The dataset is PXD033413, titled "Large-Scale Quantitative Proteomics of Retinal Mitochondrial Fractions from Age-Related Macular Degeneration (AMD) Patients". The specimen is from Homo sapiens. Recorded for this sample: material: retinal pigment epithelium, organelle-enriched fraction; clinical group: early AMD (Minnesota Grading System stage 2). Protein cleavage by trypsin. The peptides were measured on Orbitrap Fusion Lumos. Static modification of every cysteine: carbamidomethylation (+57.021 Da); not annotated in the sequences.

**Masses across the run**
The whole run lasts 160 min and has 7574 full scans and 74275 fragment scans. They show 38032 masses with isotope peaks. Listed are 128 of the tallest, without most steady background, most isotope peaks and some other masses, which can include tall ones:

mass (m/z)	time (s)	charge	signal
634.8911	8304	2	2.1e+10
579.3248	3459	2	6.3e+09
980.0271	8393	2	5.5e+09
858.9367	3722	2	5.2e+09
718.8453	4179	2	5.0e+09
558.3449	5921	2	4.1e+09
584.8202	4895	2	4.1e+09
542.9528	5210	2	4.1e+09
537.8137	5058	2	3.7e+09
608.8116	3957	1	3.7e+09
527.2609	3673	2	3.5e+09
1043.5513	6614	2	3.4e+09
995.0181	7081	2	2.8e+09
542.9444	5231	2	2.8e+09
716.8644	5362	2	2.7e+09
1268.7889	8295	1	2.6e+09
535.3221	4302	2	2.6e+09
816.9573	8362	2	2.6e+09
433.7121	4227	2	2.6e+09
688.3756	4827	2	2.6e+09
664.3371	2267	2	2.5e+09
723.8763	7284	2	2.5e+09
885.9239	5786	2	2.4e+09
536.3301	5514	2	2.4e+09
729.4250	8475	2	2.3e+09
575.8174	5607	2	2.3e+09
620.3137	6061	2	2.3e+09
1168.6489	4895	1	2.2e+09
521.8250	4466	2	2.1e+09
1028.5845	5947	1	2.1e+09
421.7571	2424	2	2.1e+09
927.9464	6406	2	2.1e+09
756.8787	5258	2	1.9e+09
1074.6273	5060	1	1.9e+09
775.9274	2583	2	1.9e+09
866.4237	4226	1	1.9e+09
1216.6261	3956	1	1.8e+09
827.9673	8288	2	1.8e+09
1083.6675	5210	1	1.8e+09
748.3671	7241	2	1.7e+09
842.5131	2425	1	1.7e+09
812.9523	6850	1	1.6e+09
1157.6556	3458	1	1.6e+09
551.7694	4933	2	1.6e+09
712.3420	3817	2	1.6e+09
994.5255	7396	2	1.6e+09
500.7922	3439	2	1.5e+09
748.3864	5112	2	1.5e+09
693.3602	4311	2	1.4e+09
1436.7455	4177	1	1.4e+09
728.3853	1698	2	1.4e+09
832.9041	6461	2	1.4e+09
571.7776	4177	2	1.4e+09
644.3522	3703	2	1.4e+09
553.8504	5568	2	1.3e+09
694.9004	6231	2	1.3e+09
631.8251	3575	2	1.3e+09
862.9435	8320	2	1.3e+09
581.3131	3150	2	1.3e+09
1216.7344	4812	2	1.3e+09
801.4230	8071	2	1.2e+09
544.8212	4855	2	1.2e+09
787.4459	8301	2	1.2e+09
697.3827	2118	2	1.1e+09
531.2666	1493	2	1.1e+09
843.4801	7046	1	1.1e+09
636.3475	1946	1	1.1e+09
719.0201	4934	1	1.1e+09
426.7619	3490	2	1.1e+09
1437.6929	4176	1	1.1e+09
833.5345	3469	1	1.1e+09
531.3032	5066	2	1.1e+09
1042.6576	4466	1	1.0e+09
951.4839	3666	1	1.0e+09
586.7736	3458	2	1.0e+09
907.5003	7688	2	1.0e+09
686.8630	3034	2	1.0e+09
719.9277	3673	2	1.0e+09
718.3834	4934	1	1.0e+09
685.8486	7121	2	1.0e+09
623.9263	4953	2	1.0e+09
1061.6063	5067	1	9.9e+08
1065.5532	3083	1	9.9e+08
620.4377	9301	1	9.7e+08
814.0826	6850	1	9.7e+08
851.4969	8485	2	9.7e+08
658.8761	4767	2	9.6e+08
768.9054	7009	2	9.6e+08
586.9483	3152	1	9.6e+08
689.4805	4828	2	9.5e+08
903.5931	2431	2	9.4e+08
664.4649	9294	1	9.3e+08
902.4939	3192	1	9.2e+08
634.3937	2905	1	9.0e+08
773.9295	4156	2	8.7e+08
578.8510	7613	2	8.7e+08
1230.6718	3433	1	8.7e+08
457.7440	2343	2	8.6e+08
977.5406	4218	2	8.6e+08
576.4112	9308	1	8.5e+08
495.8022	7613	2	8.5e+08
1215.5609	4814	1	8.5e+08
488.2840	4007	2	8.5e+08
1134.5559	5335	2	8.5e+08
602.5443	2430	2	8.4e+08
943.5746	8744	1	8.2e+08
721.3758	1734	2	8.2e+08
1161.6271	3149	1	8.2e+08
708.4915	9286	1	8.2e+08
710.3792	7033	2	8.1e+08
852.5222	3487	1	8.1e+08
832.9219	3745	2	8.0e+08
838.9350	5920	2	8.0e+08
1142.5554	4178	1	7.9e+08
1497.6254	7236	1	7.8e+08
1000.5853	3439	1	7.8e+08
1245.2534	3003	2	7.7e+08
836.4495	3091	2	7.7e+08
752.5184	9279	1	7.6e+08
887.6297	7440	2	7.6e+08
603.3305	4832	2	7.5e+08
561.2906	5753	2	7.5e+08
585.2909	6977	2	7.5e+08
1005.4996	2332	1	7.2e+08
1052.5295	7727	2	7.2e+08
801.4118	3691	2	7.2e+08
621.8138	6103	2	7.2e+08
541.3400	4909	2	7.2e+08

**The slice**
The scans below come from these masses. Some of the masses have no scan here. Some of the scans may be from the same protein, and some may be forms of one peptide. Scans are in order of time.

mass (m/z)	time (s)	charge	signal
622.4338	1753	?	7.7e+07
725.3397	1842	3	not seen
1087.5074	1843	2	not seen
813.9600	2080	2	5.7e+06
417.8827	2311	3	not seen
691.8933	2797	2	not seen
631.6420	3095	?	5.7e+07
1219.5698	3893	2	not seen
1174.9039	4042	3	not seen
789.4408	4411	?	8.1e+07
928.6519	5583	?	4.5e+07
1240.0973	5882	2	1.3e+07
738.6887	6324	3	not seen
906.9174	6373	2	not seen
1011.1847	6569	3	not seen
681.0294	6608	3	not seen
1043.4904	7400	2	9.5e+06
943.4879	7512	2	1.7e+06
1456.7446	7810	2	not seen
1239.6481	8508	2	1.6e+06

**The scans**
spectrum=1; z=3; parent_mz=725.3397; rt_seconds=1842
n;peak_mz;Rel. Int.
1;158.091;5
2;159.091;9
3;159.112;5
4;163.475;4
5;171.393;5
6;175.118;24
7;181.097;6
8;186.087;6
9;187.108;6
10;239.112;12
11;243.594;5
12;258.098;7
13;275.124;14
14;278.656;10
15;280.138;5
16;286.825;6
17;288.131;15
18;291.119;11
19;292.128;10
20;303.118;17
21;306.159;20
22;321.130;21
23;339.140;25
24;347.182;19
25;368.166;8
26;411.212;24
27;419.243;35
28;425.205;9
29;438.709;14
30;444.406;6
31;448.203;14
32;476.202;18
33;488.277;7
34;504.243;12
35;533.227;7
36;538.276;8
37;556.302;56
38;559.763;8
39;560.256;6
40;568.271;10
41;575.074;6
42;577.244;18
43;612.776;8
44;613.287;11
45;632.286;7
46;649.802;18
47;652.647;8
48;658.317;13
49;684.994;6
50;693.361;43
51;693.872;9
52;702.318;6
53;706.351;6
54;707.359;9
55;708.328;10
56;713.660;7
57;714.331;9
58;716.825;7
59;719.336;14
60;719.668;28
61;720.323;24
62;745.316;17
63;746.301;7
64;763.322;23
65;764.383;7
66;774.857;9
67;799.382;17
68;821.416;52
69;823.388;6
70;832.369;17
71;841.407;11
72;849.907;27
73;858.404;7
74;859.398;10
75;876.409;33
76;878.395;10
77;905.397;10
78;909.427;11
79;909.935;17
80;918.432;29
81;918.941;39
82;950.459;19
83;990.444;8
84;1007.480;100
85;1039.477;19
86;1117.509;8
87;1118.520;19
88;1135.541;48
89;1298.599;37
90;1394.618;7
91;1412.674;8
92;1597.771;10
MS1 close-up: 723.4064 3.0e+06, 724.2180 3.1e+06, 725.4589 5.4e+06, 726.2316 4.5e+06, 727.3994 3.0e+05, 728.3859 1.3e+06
Possible sequences:
  NSHHTWLYQGEGAHHIMR, near certain, 99%
Ion assignments: y1 = 175.12, y2 = 306.16, y3 = 419.24, y4 = 556.30, y4^2 = 278.66, y5 = 693.36, y5^2 = 347.18, y6 = 764.38, y7 = 821.42, y7^2 = 411.21, y8 = 950.46, y9 = 1007.48, y9^2 = 504.24, y10 = 1135.54, y10^2 = 568.27, y11 = 1298.60, y11^2 = 649.80, y12^2 = 706.35, y13 = 1597.77, y13^2 = 799.38, y14^2 = 849.91, y15^2 = 918.43, y16^3 = 658.32, b3 = 339.14, b4 = 476.20, b5 = 577.24, b6 = 763.32, b7 = 876.41, b7^2 = 438.71, b8 = 1039.48, b10^2 = 612.78, b15^2 = 878.40, y1-NH3 = 158.09, y9-NH3 = 990.44, y10-NH3 = 1118.52, y10-NH3^2 = 559.76, y14-NH3^2 = 841.41, y15-H2O^2 = 909.43, y15-NH3^2 = 909.94, b3-H2O = 321.13, b6-H2O = 745.32, b6-NH3 = 746.30, b7-H2O = 858.40, a4 = 448.20, p-H2O^3 = 719.34, p-NH3^3 = 719.67, internal QG = 186.09, internal HT = 239.11, internal HH = 275.12, internal TW = 288.13, internal YQ = 292.13, internal HTWL = 538.28, imm(W) = 159.09, y15^2 M+1 = 918.94

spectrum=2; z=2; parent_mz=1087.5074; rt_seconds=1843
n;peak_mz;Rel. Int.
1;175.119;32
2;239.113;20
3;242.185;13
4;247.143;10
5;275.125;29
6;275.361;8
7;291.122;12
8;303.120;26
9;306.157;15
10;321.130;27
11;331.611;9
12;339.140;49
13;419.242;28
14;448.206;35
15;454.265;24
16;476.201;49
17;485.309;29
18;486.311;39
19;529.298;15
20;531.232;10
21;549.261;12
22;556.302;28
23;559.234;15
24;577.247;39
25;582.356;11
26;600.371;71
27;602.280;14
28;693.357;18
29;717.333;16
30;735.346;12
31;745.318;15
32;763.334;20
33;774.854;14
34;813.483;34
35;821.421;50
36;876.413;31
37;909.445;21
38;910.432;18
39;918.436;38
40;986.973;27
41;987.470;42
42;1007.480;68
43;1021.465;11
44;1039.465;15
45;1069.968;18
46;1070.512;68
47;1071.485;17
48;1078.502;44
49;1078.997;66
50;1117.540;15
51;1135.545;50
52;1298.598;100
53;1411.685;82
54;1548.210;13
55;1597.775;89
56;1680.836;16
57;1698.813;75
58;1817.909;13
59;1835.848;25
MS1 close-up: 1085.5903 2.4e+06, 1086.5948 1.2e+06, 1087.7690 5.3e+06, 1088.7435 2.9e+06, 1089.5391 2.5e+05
The same neutral mass as scan 1, at another charge and at about the same time. The peaks in common include scan 1's y4, y5, y7, y9, y10, y11, y13 and y15^2.
Possible sequences:
  NSHHTWLYQGEGAHHIMR, near certain, 99%
Ion assignments: y1 = 175.12, y2 = 306.16, y3 = 419.24, y4 = 556.30, y5 = 693.36, y7 = 821.42, y9 = 1007.48, y10 = 1135.55, y11 = 1298.60, y12 = 1411.69, y13 = 1597.78, y14 = 1698.81, y15 = 1835.85, y15^2 = 918.44, y16^2 = 986.97, b3 = 339.14, b4 = 476.20, b5 = 577.25, b6 = 763.33, b7 = 876.41, b8 = 1039.47, y10-H2O = 1117.54, y14-H2O = 1680.84, y15-H2O^2 = 909.45, b3-H2O = 321.13, b5-H2O = 559.23, b6-H2O = 745.32, b8-H2O = 1021.47, a4 = 448.21, p-H2O^2 = 1078.50, p-NH3^2 = 1079.00, internal HT = 239.11, internal HH = 275.13, y16^2 M+1 = 987.47

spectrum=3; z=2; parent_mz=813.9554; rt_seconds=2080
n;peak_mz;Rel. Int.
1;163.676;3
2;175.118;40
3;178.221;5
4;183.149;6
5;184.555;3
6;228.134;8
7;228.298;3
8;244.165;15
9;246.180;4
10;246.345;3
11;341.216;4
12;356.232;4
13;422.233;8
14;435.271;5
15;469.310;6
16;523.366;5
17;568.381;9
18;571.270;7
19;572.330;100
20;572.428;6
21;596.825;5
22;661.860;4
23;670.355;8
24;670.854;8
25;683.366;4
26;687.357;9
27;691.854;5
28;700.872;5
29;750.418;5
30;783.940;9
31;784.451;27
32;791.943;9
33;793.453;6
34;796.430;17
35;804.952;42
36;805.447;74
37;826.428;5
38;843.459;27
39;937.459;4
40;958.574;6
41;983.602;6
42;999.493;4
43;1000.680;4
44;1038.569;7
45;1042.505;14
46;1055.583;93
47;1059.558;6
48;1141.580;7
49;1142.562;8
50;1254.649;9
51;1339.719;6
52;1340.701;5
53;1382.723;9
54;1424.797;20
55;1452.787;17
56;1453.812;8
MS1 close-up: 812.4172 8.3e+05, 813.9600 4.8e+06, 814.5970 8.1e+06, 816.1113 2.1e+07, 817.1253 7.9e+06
Possible sequences:
  KVQLVTDRDHFIR, near certain, 99%
Ion assignments: y1 = 175.12, y3 = 435.27, y4 = 572.33, y5 = 687.36, y6 = 843.46, y6^2 = 422.23, b3 = 356.23, b4 = 469.31, b5 = 568.38, b7 = 784.45, b9 = 1055.58, b10^2 = 596.83, b11 = 1339.72, b11^2 = 670.36, b12 = 1452.79, y6-NH3 = 826.43, y8-NH3 = 1042.51, y9-NH3 = 1141.58, y10-NH3 = 1254.65, y11-NH3 = 1382.72, y11-NH3^2 = 691.85, a12 = 1424.80, p-H2O^2 = 804.95, p-NH3^2 = 805.45, internal VQ = 228.13, internal VQL = 341.22, b11^2 M+1 = 670.85

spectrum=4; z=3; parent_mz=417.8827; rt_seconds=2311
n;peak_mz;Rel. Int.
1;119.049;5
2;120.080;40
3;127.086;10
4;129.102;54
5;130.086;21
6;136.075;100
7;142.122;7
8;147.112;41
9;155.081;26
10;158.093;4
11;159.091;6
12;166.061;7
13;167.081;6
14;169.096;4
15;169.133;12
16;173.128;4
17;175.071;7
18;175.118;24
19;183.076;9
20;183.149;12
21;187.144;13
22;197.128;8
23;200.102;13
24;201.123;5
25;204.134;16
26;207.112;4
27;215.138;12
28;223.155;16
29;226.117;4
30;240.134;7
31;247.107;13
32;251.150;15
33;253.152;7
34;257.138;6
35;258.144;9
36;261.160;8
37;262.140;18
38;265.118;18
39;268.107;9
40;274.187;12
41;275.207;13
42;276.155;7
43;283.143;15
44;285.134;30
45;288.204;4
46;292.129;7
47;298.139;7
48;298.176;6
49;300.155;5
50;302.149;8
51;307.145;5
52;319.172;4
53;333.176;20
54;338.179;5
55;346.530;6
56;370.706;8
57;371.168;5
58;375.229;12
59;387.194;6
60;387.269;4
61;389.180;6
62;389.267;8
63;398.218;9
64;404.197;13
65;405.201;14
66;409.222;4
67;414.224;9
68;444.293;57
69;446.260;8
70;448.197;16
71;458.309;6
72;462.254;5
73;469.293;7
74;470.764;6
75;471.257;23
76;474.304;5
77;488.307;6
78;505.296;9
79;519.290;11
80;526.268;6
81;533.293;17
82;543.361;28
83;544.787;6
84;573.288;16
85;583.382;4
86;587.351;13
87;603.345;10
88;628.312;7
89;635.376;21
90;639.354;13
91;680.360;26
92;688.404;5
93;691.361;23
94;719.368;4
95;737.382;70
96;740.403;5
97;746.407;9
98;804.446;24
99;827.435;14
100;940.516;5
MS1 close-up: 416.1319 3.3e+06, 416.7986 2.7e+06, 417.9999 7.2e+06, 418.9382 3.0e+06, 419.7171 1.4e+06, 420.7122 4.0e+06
Possible sequences:
  YFHIGETEKK, near certain, 99%
Ion assignments: y1 = 147.11, y2 = 275.21, y4 = 505.30, y4^2 = 253.15, y6 = 691.36, y7 = 804.45, y8^2 = 471.26, y9^2 = 544.79, b3 = 448.20, y1-H2O = 129.10, y1-NH3 = 130.09, y8-H2O^2 = 462.25, a2 = 283.14, internal IGE = 300.16, internal FHI = 398.22, imm(F) = 120.08, imm(Y) = 136.08

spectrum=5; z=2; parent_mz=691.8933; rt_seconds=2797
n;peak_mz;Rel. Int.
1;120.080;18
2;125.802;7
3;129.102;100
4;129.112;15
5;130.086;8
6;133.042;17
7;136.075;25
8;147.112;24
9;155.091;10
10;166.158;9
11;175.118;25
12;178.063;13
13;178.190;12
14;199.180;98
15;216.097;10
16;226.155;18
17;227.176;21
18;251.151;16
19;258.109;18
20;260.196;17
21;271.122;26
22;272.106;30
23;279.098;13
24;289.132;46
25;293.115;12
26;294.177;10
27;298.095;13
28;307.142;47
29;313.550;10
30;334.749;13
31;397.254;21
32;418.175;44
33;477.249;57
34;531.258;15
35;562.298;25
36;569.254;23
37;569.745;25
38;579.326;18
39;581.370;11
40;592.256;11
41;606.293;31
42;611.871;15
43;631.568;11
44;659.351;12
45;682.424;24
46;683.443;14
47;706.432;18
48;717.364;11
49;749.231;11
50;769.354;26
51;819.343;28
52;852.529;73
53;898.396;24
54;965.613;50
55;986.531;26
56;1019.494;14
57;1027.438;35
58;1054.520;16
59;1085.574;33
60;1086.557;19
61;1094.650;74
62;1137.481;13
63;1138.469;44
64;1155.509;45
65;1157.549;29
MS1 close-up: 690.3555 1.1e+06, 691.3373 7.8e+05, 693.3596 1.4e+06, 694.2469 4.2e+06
Possible sequences:
  CKELGITALHIK, near certain, 99%
Ion assignments: y1 = 147.11, y2 = 260.20, y3 = 397.25, y5 = 581.37, y6 = 682.42, y8 = 852.53, y9 = 965.61, y10 = 1094.65, y11^2 = 611.87, b2 = 289.13, b3 = 418.18, b4 = 531.26, b9 = 986.53, b10^2 = 562.30, y1-H2O = 129.10, y1-NH3 = 130.09, b2-H2O = 271.12, b2-NH3 = 272.11, a1 = 133.04
Likely interfering peptide: LIQEEYEGICK (2+, m/z 691.34): b2 = 227.18, y2 = 307.14, y4 = 477.25, y5 = 606.29, y6 = 769.35, y7 = 898.40, y8 = 1027.44

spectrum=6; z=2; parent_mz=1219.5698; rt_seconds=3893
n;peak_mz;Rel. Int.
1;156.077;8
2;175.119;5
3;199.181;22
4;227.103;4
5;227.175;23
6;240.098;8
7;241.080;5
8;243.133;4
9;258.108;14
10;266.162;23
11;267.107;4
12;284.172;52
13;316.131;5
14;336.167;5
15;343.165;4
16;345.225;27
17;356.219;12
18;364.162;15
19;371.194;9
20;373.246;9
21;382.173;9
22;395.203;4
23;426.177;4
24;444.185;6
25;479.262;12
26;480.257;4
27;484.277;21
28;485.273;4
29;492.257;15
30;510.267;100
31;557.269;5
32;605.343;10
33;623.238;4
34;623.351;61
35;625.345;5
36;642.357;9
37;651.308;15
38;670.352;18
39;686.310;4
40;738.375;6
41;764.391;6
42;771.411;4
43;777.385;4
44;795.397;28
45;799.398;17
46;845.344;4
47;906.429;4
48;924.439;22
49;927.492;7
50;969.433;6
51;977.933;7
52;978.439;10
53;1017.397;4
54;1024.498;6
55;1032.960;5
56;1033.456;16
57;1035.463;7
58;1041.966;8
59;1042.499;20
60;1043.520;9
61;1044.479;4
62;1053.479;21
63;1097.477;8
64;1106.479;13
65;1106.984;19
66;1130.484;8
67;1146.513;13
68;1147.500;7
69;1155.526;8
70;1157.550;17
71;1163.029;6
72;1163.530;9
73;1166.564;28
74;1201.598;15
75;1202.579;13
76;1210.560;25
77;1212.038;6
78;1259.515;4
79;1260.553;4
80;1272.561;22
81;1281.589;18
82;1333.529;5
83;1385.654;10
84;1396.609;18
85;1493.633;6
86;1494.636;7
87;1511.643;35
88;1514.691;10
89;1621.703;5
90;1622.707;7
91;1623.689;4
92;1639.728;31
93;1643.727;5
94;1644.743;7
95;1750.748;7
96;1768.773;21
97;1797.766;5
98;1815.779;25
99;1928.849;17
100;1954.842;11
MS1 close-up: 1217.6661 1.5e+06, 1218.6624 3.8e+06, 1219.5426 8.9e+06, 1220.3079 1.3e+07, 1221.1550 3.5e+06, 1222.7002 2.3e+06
Possible sequences:
  LLEQWEKDDDIEEGDLPEHK, near certain, 99%
Ion assignments: y2 = 284.17, y4 = 510.27, y5 = 623.35, y6 = 738.38, y7 = 795.40, y8 = 924.44, y9 = 1053.48, y10 = 1166.56, y11 = 1281.59, y12 = 1396.61, y13 = 1511.64, y14 = 1639.73, y15 = 1768.77, y16 = 1954.84, y16^2 = 977.93, y17^2 = 1041.97, y18^2 = 1106.48, y19^2 = 1163.03, b2 = 227.18, b3 = 356.22, b4 = 484.28, b5 = 670.35, b6 = 799.40, b7 = 927.49, b9 = 1157.55, b10 = 1272.56, b11 = 1385.65, b12 = 1514.69, b13 = 1643.73, b15 = 1815.78, b16 = 1928.85, b19^2 = 1146.51, y2-H2O = 266.16, y3-H2O = 395.20, y4-H2O = 492.26, y5-H2O = 605.34, y7-H2O = 777.39, y8-H2O = 906.43, y9-H2O = 1035.46, y13-H2O = 1493.63, y13-NH3 = 1494.64, y14-H2O = 1621.70, y14-NH3 = 1622.71, y15-H2O = 1750.75, y16-NH3^2 = 969.43, y17-H2O^2 = 1032.96, y17-NH3^2 = 1033.46, y18-H2O^2 = 1097.48, b8-H2O = 1024.50, b15-H2O = 1797.77, a2 = 199.18, a5 = 642.36, p-H2O^2 = 1210.56, internal PE = 227.10, internal EQ-H2O = 240.10, internal LE = 243.13, internal EQ = 258.11, internal EH = 267.11, internal PEH = 364.16, internal LEQ = 371.19, internal EQW-H2O = 426.18, internal EQW = 444.19, internal LEQW = 557.27, y16^2 M+1 = 978.44, y18^2 M+1 = 1106.98, y19^2 M+1 = 1163.53, b13 M+1 = 1644.74

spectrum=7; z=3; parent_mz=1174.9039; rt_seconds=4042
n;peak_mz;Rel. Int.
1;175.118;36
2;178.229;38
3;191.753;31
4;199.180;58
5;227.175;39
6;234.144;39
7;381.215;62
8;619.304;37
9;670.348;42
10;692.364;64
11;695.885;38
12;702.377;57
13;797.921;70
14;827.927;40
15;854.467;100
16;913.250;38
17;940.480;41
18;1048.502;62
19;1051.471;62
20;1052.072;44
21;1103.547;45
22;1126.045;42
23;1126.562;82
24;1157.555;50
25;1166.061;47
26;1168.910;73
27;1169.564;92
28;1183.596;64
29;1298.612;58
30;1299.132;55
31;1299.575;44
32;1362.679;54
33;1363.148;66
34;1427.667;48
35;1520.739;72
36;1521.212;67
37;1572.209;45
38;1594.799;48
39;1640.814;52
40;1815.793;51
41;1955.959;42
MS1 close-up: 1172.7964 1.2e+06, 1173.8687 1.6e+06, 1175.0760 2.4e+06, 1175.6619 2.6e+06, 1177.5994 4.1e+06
Against scan 6, the neutral mass is about 1084.56 Da heavier. The peaks in common include that scan's b2, b5, b9 and b15.
Possible sequences:
  LLEQWEKDDDIEEGDLPEHKRPSAPVDFSK, very likely, 90%
Ion assignments: y2 = 234.14, y3 = 381.22, y6 = 692.36, y14^2 = 797.92, y15^2 = 854.47, y17^2 = 940.48, y21^2 = 1183.60, y23^2 = 1298.61, y24^2 = 1362.68, b2 = 227.18, b5 = 670.35, b9 = 1157.56, b15 = 1815.79, a2 = 199.18, p-H2O^3 = 1168.91

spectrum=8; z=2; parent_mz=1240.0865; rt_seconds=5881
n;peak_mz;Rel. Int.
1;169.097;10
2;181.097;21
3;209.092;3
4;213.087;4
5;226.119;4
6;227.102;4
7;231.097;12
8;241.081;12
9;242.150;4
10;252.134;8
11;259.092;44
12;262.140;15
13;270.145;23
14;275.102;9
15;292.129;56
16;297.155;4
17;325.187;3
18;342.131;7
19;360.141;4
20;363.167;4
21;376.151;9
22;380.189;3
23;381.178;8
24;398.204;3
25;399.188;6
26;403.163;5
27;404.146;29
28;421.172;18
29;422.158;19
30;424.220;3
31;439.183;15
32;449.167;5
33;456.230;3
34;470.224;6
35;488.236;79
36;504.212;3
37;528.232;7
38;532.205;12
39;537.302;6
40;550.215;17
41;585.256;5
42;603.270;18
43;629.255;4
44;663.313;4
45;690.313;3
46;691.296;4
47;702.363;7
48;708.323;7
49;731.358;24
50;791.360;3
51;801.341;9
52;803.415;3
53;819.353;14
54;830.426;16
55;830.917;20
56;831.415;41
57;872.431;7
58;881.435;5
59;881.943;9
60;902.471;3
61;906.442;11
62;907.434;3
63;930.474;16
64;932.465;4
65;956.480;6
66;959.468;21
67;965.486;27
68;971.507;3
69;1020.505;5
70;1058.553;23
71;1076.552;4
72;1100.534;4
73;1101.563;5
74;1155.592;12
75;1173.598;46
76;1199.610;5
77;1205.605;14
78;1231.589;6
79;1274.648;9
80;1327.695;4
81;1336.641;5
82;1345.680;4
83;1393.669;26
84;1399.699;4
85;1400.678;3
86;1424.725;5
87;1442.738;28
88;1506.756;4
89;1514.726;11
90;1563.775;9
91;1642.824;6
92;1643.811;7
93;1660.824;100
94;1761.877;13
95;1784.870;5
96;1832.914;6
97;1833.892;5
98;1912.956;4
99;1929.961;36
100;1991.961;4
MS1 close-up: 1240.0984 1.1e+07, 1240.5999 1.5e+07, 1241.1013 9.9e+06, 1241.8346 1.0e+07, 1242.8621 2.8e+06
Possible sequences:
  EEYQPATPGLGMFVEVKDPEDK, near certain, 99%
Ion assignments: y2 = 262.14, y4 = 488.24, y6 = 731.36, y7 = 830.43, y8 = 959.47, y10 = 1205.61, y11 = 1336.64, y12 = 1393.67, y13 = 1506.76, y14 = 1563.78, y15 = 1660.82, y15^2 = 830.92, y16 = 1761.88, y16^2 = 881.44, y17 = 1832.91, y18 = 1929.96, y18^2 = 965.49, b2 = 259.09, b3 = 422.16, b4 = 550.22, b7 = 819.35, b18 = 1991.96, y4-H2O = 470.22, y5-H2O = 585.26, y15-H2O = 1642.82, y15-NH3 = 1643.81, y16-H2O^2 = 872.43, y18-H2O^2 = 956.48, y19-H2O^2 = 1020.51, b2-H2O = 241.08, b3-H2O = 404.15, b4-H2O = 532.21, b5-H2O = 629.26, b7-H2O = 801.34, a2 = 231.10, a7 = 791.36, internal PA = 169.10, internal PE-H2O = 209.09, internal DP = 213.09, internal QP = 226.12, internal PE = 227.10, internal PAT-H2O = 252.13, internal PAT = 270.15, internal YQ = 292.13, internal QPA = 297.16, internal PGLG = 325.19, internal DPE = 342.13, internal QPAT = 398.20, internal EYQ-H2O = 403.16, internal EYQ = 421.17, internal PATPG = 424.22, internal PGLGM = 456.23, internal PATPGL = 537.30, y16^2 M+1 = 881.94

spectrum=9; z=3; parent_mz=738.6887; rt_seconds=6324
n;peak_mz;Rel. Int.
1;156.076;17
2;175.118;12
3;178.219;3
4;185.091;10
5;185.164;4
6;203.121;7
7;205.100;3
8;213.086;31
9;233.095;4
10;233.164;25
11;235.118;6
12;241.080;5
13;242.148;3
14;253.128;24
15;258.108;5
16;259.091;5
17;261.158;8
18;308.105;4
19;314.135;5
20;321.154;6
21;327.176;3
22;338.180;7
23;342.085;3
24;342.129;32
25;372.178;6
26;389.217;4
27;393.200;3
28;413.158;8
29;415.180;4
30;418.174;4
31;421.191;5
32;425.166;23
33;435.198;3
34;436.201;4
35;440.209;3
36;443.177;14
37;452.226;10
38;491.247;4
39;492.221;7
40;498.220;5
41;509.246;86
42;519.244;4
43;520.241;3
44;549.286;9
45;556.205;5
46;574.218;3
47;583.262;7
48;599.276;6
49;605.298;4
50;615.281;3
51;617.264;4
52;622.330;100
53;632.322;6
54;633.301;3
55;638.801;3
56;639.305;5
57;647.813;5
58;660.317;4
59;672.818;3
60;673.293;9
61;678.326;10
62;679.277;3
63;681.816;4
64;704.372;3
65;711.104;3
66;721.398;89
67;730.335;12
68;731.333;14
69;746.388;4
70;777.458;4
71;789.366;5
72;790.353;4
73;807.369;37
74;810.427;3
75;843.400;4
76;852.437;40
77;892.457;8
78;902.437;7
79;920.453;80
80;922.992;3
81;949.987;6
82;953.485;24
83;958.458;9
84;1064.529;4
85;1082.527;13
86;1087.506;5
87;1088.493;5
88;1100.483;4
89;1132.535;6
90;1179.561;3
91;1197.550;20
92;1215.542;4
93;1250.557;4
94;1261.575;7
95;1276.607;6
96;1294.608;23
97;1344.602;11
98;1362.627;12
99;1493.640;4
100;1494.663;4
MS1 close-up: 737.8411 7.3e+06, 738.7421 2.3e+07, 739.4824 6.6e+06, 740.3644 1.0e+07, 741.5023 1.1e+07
Possible sequences:
  KCFIEEIPDETMVIGNYR, near certain, 99%
Ion assignments: y1 = 175.12, y2 = 338.18, y3 = 452.23, y4 = 509.25, y5 = 622.33, y6 = 721.40, y7 = 852.44, y8 = 953.49, y9 = 1082.53, y10 = 1197.55, y10^2 = 599.28, y11 = 1294.61, y11^2 = 647.81, b3 = 436.20, b4 = 549.29, b5 = 678.33, b6 = 807.37, b7 = 920.45, b9 = 1132.54, b10 = 1261.58, b11 = 1362.63, b11^2 = 681.82, y2-NH3 = 321.15, y3-NH3 = 435.20, y4-NH3 = 492.22, y5-NH3 = 605.30, y6-NH3 = 704.37, y11-H2O = 1276.61, y11-H2O^2 = 638.80, b5-H2O = 660.32, b6-H2O = 789.37, b7-H2O = 902.44, b11-H2O = 1344.60, a7 = 892.46, internal PD-CO = 185.09, internal TM-CO = 205.10, internal PD = 213.09, internal TM = 233.10, internal FI-CO = 233.16, internal EE-H2O = 241.08, internal EE = 259.09, internal FI = 261.16, internal CF = 308.11, internal PDE = 342.13, internal IEE = 372.18, internal CFI = 421.19, internal PDET = 443.18, internal FIEE = 519.24, internal PDETM = 574.22

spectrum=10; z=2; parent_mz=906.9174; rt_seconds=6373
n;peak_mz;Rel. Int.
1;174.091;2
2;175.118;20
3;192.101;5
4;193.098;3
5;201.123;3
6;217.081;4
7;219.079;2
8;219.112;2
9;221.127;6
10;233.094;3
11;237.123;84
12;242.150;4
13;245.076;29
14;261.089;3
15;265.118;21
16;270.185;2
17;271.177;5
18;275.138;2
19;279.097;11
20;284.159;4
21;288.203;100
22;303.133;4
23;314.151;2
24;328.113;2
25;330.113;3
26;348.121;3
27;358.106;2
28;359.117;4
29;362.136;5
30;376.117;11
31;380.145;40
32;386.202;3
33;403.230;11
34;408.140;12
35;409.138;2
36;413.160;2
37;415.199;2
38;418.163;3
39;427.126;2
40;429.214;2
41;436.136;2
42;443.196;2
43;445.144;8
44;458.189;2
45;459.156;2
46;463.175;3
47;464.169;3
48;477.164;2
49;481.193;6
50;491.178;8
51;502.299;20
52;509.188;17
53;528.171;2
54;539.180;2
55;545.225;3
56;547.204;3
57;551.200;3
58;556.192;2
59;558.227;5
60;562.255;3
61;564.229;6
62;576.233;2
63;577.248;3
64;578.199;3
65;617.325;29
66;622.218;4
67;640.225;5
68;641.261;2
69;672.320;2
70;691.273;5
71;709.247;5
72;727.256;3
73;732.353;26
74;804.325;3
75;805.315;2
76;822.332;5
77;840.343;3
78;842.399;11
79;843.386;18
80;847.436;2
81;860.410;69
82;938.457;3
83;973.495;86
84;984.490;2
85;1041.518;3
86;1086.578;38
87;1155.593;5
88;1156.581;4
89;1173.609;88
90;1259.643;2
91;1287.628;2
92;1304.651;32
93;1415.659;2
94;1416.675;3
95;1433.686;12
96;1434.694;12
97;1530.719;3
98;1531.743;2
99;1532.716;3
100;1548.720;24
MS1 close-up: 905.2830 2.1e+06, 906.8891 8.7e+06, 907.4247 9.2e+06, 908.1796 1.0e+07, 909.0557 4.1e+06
Possible sequences:
  TYDEMSLIQDDVDLR, near certain, 99%
Ion assignments: y1 = 175.12, y2 = 288.20, y3 = 403.23, y4 = 502.30, y5 = 617.33, y6 = 732.35, y7 = 860.41, y8 = 973.50, y9 = 1086.58, y10 = 1173.61, y11 = 1304.65, y12 = 1433.69, y13 = 1548.72, b2 = 265.12, b3 = 380.15, b4 = 509.19, b5 = 640.23, b6 = 727.26, b7 = 840.34, y2-NH3 = 271.18, y3-NH3 = 386.20, y7-H2O = 842.40, y7-NH3 = 843.39, y10-H2O = 1155.59, y10-NH3 = 1156.58, y11-NH3 = 1287.63, y12-NH3 = 1416.68, y13-H2O = 1530.72, b3-H2O = 362.14, b4-H2O = 491.18, b5-H2O = 622.22, b6-H2O = 709.25, b7-H2O = 822.33, a2 = 237.12, a4 = 481.19, internal SL = 201.12, internal DE-CO = 217.08, internal MS = 219.08, internal EM-CO = 233.09, internal IQ = 242.15, internal DE = 245.08, internal EM = 261.09, internal YD = 279.10, internal EMS-H2O = 330.11, internal EMS = 348.12, internal DEM-H2O = 358.11, internal QDD = 359.12, internal DEM = 376.12, internal YDE = 408.14, internal QDDV = 458.19, internal YDEM = 539.18, y12 M+1 = 1434.69

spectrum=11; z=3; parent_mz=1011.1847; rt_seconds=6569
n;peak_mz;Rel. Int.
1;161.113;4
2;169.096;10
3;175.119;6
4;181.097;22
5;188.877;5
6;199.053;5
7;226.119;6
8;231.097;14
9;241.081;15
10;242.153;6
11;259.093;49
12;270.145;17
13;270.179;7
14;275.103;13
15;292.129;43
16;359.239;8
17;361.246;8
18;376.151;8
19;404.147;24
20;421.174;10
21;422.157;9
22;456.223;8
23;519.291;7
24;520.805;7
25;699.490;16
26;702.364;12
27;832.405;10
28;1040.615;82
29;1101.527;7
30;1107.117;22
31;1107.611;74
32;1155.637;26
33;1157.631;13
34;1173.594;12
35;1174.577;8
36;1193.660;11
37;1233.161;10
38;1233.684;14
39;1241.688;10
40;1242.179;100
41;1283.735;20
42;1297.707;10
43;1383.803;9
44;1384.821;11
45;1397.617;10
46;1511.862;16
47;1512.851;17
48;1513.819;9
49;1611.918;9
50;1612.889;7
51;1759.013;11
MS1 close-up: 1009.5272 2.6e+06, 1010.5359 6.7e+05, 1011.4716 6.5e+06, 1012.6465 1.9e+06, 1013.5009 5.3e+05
Relative to scan 8, the neutral mass is about 552.37 Da heavier. The peaks in common include that scan's b2 and b3. Shifted by that mass, divided by the ion's charge: scan 8's y4 to 1040.62 (y9 here), y6 to 1283.74 (y11 here), y8 to 1511.86 (y13 here), y15^2 to 1107.12 (y20^2 here), y16^2 to 1157.63 (y21^2 here).
Possible sequences:
  EEYQPATPGLGMFVEVKDPEDKVILAR, very likely, 90%
Ion assignments: y1 = 175.12, y3 = 359.24, y6 = 699.49, y9 = 1040.62, y9^2 = 520.81, y10 = 1155.64, y11 = 1283.74, y13 = 1511.86, y20^2 = 1107.12, y21^2 = 1157.63, y23^2 = 1241.69, b2 = 259.09, b3 = 422.16, y23-NH3^2 = 1233.16, b2-H2O = 241.08, b3-H2O = 404.15, a2 = 231.10, internal PA = 169.10, internal QP = 226.12, internal PAT = 270.15, internal YQ = 292.13, internal EYQ = 421.17

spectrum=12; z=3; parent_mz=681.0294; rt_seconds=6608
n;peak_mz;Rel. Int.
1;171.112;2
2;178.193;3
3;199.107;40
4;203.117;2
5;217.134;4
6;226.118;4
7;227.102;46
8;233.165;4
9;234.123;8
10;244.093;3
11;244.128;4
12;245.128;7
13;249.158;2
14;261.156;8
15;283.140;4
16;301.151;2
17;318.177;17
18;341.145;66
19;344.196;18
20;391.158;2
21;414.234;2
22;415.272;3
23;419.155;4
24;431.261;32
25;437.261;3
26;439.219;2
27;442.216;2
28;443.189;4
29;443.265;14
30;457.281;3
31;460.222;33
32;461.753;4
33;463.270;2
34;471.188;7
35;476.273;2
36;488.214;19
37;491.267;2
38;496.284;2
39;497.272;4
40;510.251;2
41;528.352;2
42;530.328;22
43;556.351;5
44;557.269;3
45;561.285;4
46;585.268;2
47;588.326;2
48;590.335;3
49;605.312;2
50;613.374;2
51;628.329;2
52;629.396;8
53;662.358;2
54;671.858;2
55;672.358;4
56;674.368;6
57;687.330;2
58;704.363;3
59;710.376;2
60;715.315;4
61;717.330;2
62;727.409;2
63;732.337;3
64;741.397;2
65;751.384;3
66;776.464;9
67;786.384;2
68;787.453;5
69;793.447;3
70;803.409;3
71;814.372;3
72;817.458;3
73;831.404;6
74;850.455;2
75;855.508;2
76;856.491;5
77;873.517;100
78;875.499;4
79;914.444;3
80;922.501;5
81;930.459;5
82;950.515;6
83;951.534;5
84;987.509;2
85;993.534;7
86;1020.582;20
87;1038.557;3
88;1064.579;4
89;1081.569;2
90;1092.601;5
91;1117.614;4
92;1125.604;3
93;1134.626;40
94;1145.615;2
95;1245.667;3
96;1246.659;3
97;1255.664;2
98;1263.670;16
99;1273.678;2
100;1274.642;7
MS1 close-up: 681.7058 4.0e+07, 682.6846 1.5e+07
Possible sequences: no reliable match

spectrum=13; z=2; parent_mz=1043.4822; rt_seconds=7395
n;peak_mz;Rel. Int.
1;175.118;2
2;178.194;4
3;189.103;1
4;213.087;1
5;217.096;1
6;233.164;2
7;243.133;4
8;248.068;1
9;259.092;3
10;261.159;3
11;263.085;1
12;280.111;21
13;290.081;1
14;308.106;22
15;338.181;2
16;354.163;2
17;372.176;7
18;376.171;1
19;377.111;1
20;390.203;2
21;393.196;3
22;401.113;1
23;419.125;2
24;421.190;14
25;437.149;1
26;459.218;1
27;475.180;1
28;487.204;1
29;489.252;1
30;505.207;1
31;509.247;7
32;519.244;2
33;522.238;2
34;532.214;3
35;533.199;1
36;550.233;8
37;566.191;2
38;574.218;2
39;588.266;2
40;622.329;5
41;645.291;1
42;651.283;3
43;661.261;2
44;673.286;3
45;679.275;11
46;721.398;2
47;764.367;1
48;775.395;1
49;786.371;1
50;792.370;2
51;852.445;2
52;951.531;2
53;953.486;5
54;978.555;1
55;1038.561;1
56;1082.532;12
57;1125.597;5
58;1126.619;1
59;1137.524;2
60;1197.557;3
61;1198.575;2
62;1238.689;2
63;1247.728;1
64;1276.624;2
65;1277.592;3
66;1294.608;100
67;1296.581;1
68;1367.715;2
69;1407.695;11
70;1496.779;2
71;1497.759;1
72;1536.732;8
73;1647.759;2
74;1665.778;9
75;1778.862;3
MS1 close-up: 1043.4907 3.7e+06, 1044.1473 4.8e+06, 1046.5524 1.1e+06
Against scan 9, the neutral mass is about 128.09 Da lighter. The peaks in common include scan 9's y4, y5, y6, y7, y8, y9, y10 and y11. Moved by the same mass: that scan's b3 to 308.11 (b2 here), b4 to 421.19 (b3 here), b5 to 550.23 (b4 here), b6 to 679.28 (b5 here).
Possible sequences:
  CFIEEIPDETMVIGNYR, near certain, 99%
Ion assignments: y1 = 175.12, y2 = 338.18, y4 = 509.25, y5 = 622.33, y6 = 721.40, y7 = 852.45, y8 = 953.49, y9 = 1082.53, y10 = 1197.56, y11 = 1294.61, y12 = 1407.70, y13 = 1536.73, y14 = 1665.78, y15 = 1778.86, b2 = 308.11, b3 = 421.19, b4 = 550.23, b5 = 679.28, y11-NH3 = 1277.59, y14-H2O = 1647.76, b5-H2O = 661.26, a2 = 280.11, a3 = 393.20, a4 = 522.24, a5 = 651.28, internal PD = 213.09, internal FI-CO = 233.16, internal IE = 243.13, internal EE = 259.09, internal FI = 261.16, internal IEE-H2O = 354.16, internal IEE = 372.18, internal FIE = 390.20, internal FIEE = 519.24, internal PDETM = 574.22, internal PDETMV = 673.29

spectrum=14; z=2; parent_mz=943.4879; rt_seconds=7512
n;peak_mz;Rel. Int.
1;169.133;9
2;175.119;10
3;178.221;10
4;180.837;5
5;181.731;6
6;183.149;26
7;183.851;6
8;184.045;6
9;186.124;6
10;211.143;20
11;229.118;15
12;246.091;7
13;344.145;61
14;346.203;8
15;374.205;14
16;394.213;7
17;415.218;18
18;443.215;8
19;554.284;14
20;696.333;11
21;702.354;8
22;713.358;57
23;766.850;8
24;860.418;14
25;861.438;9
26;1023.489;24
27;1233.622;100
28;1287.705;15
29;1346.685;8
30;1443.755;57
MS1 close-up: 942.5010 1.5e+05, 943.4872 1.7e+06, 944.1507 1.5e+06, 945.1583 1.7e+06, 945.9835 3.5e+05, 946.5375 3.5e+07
Possible sequences:
  VEDVPIPIYFPPESQR, near certain, 99%
Ion assignments: y1 = 175.12, y6 = 713.36, y7 = 860.42, y8 = 1023.49, y10 = 1233.62, y12 = 1443.76, b2 = 229.12, b3 = 344.15, b4 = 443.22, y6-NH3 = 696.33, a4 = 415.22, internal PI-CO = 183.15, internal PI = 211.14, internal PIY = 374.21

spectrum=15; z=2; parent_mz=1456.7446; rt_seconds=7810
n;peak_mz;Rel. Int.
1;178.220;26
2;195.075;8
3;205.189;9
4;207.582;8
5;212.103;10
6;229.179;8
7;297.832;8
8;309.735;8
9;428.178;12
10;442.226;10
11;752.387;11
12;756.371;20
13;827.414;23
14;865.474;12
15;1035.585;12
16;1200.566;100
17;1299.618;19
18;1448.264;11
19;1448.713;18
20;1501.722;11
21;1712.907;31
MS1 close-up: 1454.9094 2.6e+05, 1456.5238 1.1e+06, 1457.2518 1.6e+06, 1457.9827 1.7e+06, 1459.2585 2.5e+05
Possible sequences:
  NPTDKPVIGISTYNIVPFEAGQYFNK, very likely, 90%
Ion assignments: y6 = 756.37, y7 = 827.41, y10 = 1200.57, y11 = 1299.62, b2 = 212.10, b4 = 428.18, b7 = 752.39, b8 = 865.47, b10 = 1035.59, b16 = 1712.91, b2-NH3 = 195.08, internal PTDK = 442.23

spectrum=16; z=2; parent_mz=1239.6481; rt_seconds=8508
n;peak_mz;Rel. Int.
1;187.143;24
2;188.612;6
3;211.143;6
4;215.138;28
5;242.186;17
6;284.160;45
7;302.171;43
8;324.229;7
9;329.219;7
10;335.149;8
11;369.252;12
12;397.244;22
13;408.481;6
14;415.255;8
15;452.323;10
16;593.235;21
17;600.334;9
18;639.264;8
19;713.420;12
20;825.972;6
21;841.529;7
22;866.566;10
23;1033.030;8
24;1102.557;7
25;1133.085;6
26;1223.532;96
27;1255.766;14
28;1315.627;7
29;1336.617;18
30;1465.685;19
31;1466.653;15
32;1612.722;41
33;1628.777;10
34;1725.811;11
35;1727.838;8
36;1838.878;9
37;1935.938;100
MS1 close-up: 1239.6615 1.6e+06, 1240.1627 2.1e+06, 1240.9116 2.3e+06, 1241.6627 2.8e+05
Possible sequences:
  TLSLKPLLFEIPGFLTDEECR, near certain, 99%
Ion assignments: y2 = 335.15, y4 = 593.24, y10 = 1223.53, y11 = 1336.62, y13 = 1612.72, y14 = 1725.81, y15 = 1838.88, y16 = 1935.94, b2 = 215.14, b3 = 302.17, b4 = 415.26, b8 = 866.57, b11 = 1255.77, b3-H2O = 284.16, b4-H2O = 397.24, a2 = 187.14, internal PL = 211.14, internal LK = 242.19, internal PLL = 324.23, internal SLK = 329.22, internal LKPL = 452.32, internal PLLFE = 600.33, internal PLLFEI = 713.42

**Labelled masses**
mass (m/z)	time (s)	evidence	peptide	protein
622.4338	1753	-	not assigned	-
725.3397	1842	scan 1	NSHHTWLYQGEGAHHIMR	P4HTM
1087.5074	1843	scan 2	NSHHTWLYQGEGAHHIMR	P4HTM
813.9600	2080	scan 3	KVQLVTDRDHFIR	P4HTM
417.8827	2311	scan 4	YFHIGETEKK	TMED9
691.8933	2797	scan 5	CKELGITALHIK	RPS14
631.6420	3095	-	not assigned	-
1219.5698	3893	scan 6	LLEQWEKDDDIEEGDLPEHK	MESD
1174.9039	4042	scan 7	LLEQWEKDDDIEEGDLPEHKRPSAPVDFSK	MESD
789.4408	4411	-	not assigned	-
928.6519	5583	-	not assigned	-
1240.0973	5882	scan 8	EEYQPATPGLGMFVEVKDPEDK	TMED9
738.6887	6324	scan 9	KCFIEEIPDETMVIGNYR	TMED9
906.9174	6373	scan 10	TYDEMSLIQDDVDLR	P4HTM
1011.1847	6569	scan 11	EEYQPATPGLGMFVEVKDPEDKVILAR	TMED9
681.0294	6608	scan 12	not assigned	-
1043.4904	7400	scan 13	CFIEEIPDETMVIGNYR	TMED9 (or a close relative)
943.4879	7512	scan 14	VEDVPIPIYFPPESQR	MRPL28
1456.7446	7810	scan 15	NPTDKPVIGISTYNIVPFEAGQYFNK	COX11
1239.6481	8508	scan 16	TLSLKPLLFEIPGFLTDEECR	P4HTM

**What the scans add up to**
- Scans 1, 2, 3, 10 and 16: 4 peptides of Transmembrane prolyl 4-hydroxylase (P4HTM, Q9NXG6). These scans cover residues 124-157, 274-291 and 384-398 of its 502 residues.
- Scans 4, 8, 9, 11 and 13: 5 peptides of Transmembrane emp24 domain-containing protein 9 (TMED9, Q9BVK6). These scans cover residues 39-65 and 74-100 of its 235 residues. 1 of the peptides could also come from a close relative.
- Scans 6 and 7: 2 peptides of LRP chaperone MESD (MESD, Q14696). These scans cover residues 66-95 of its 234 residues.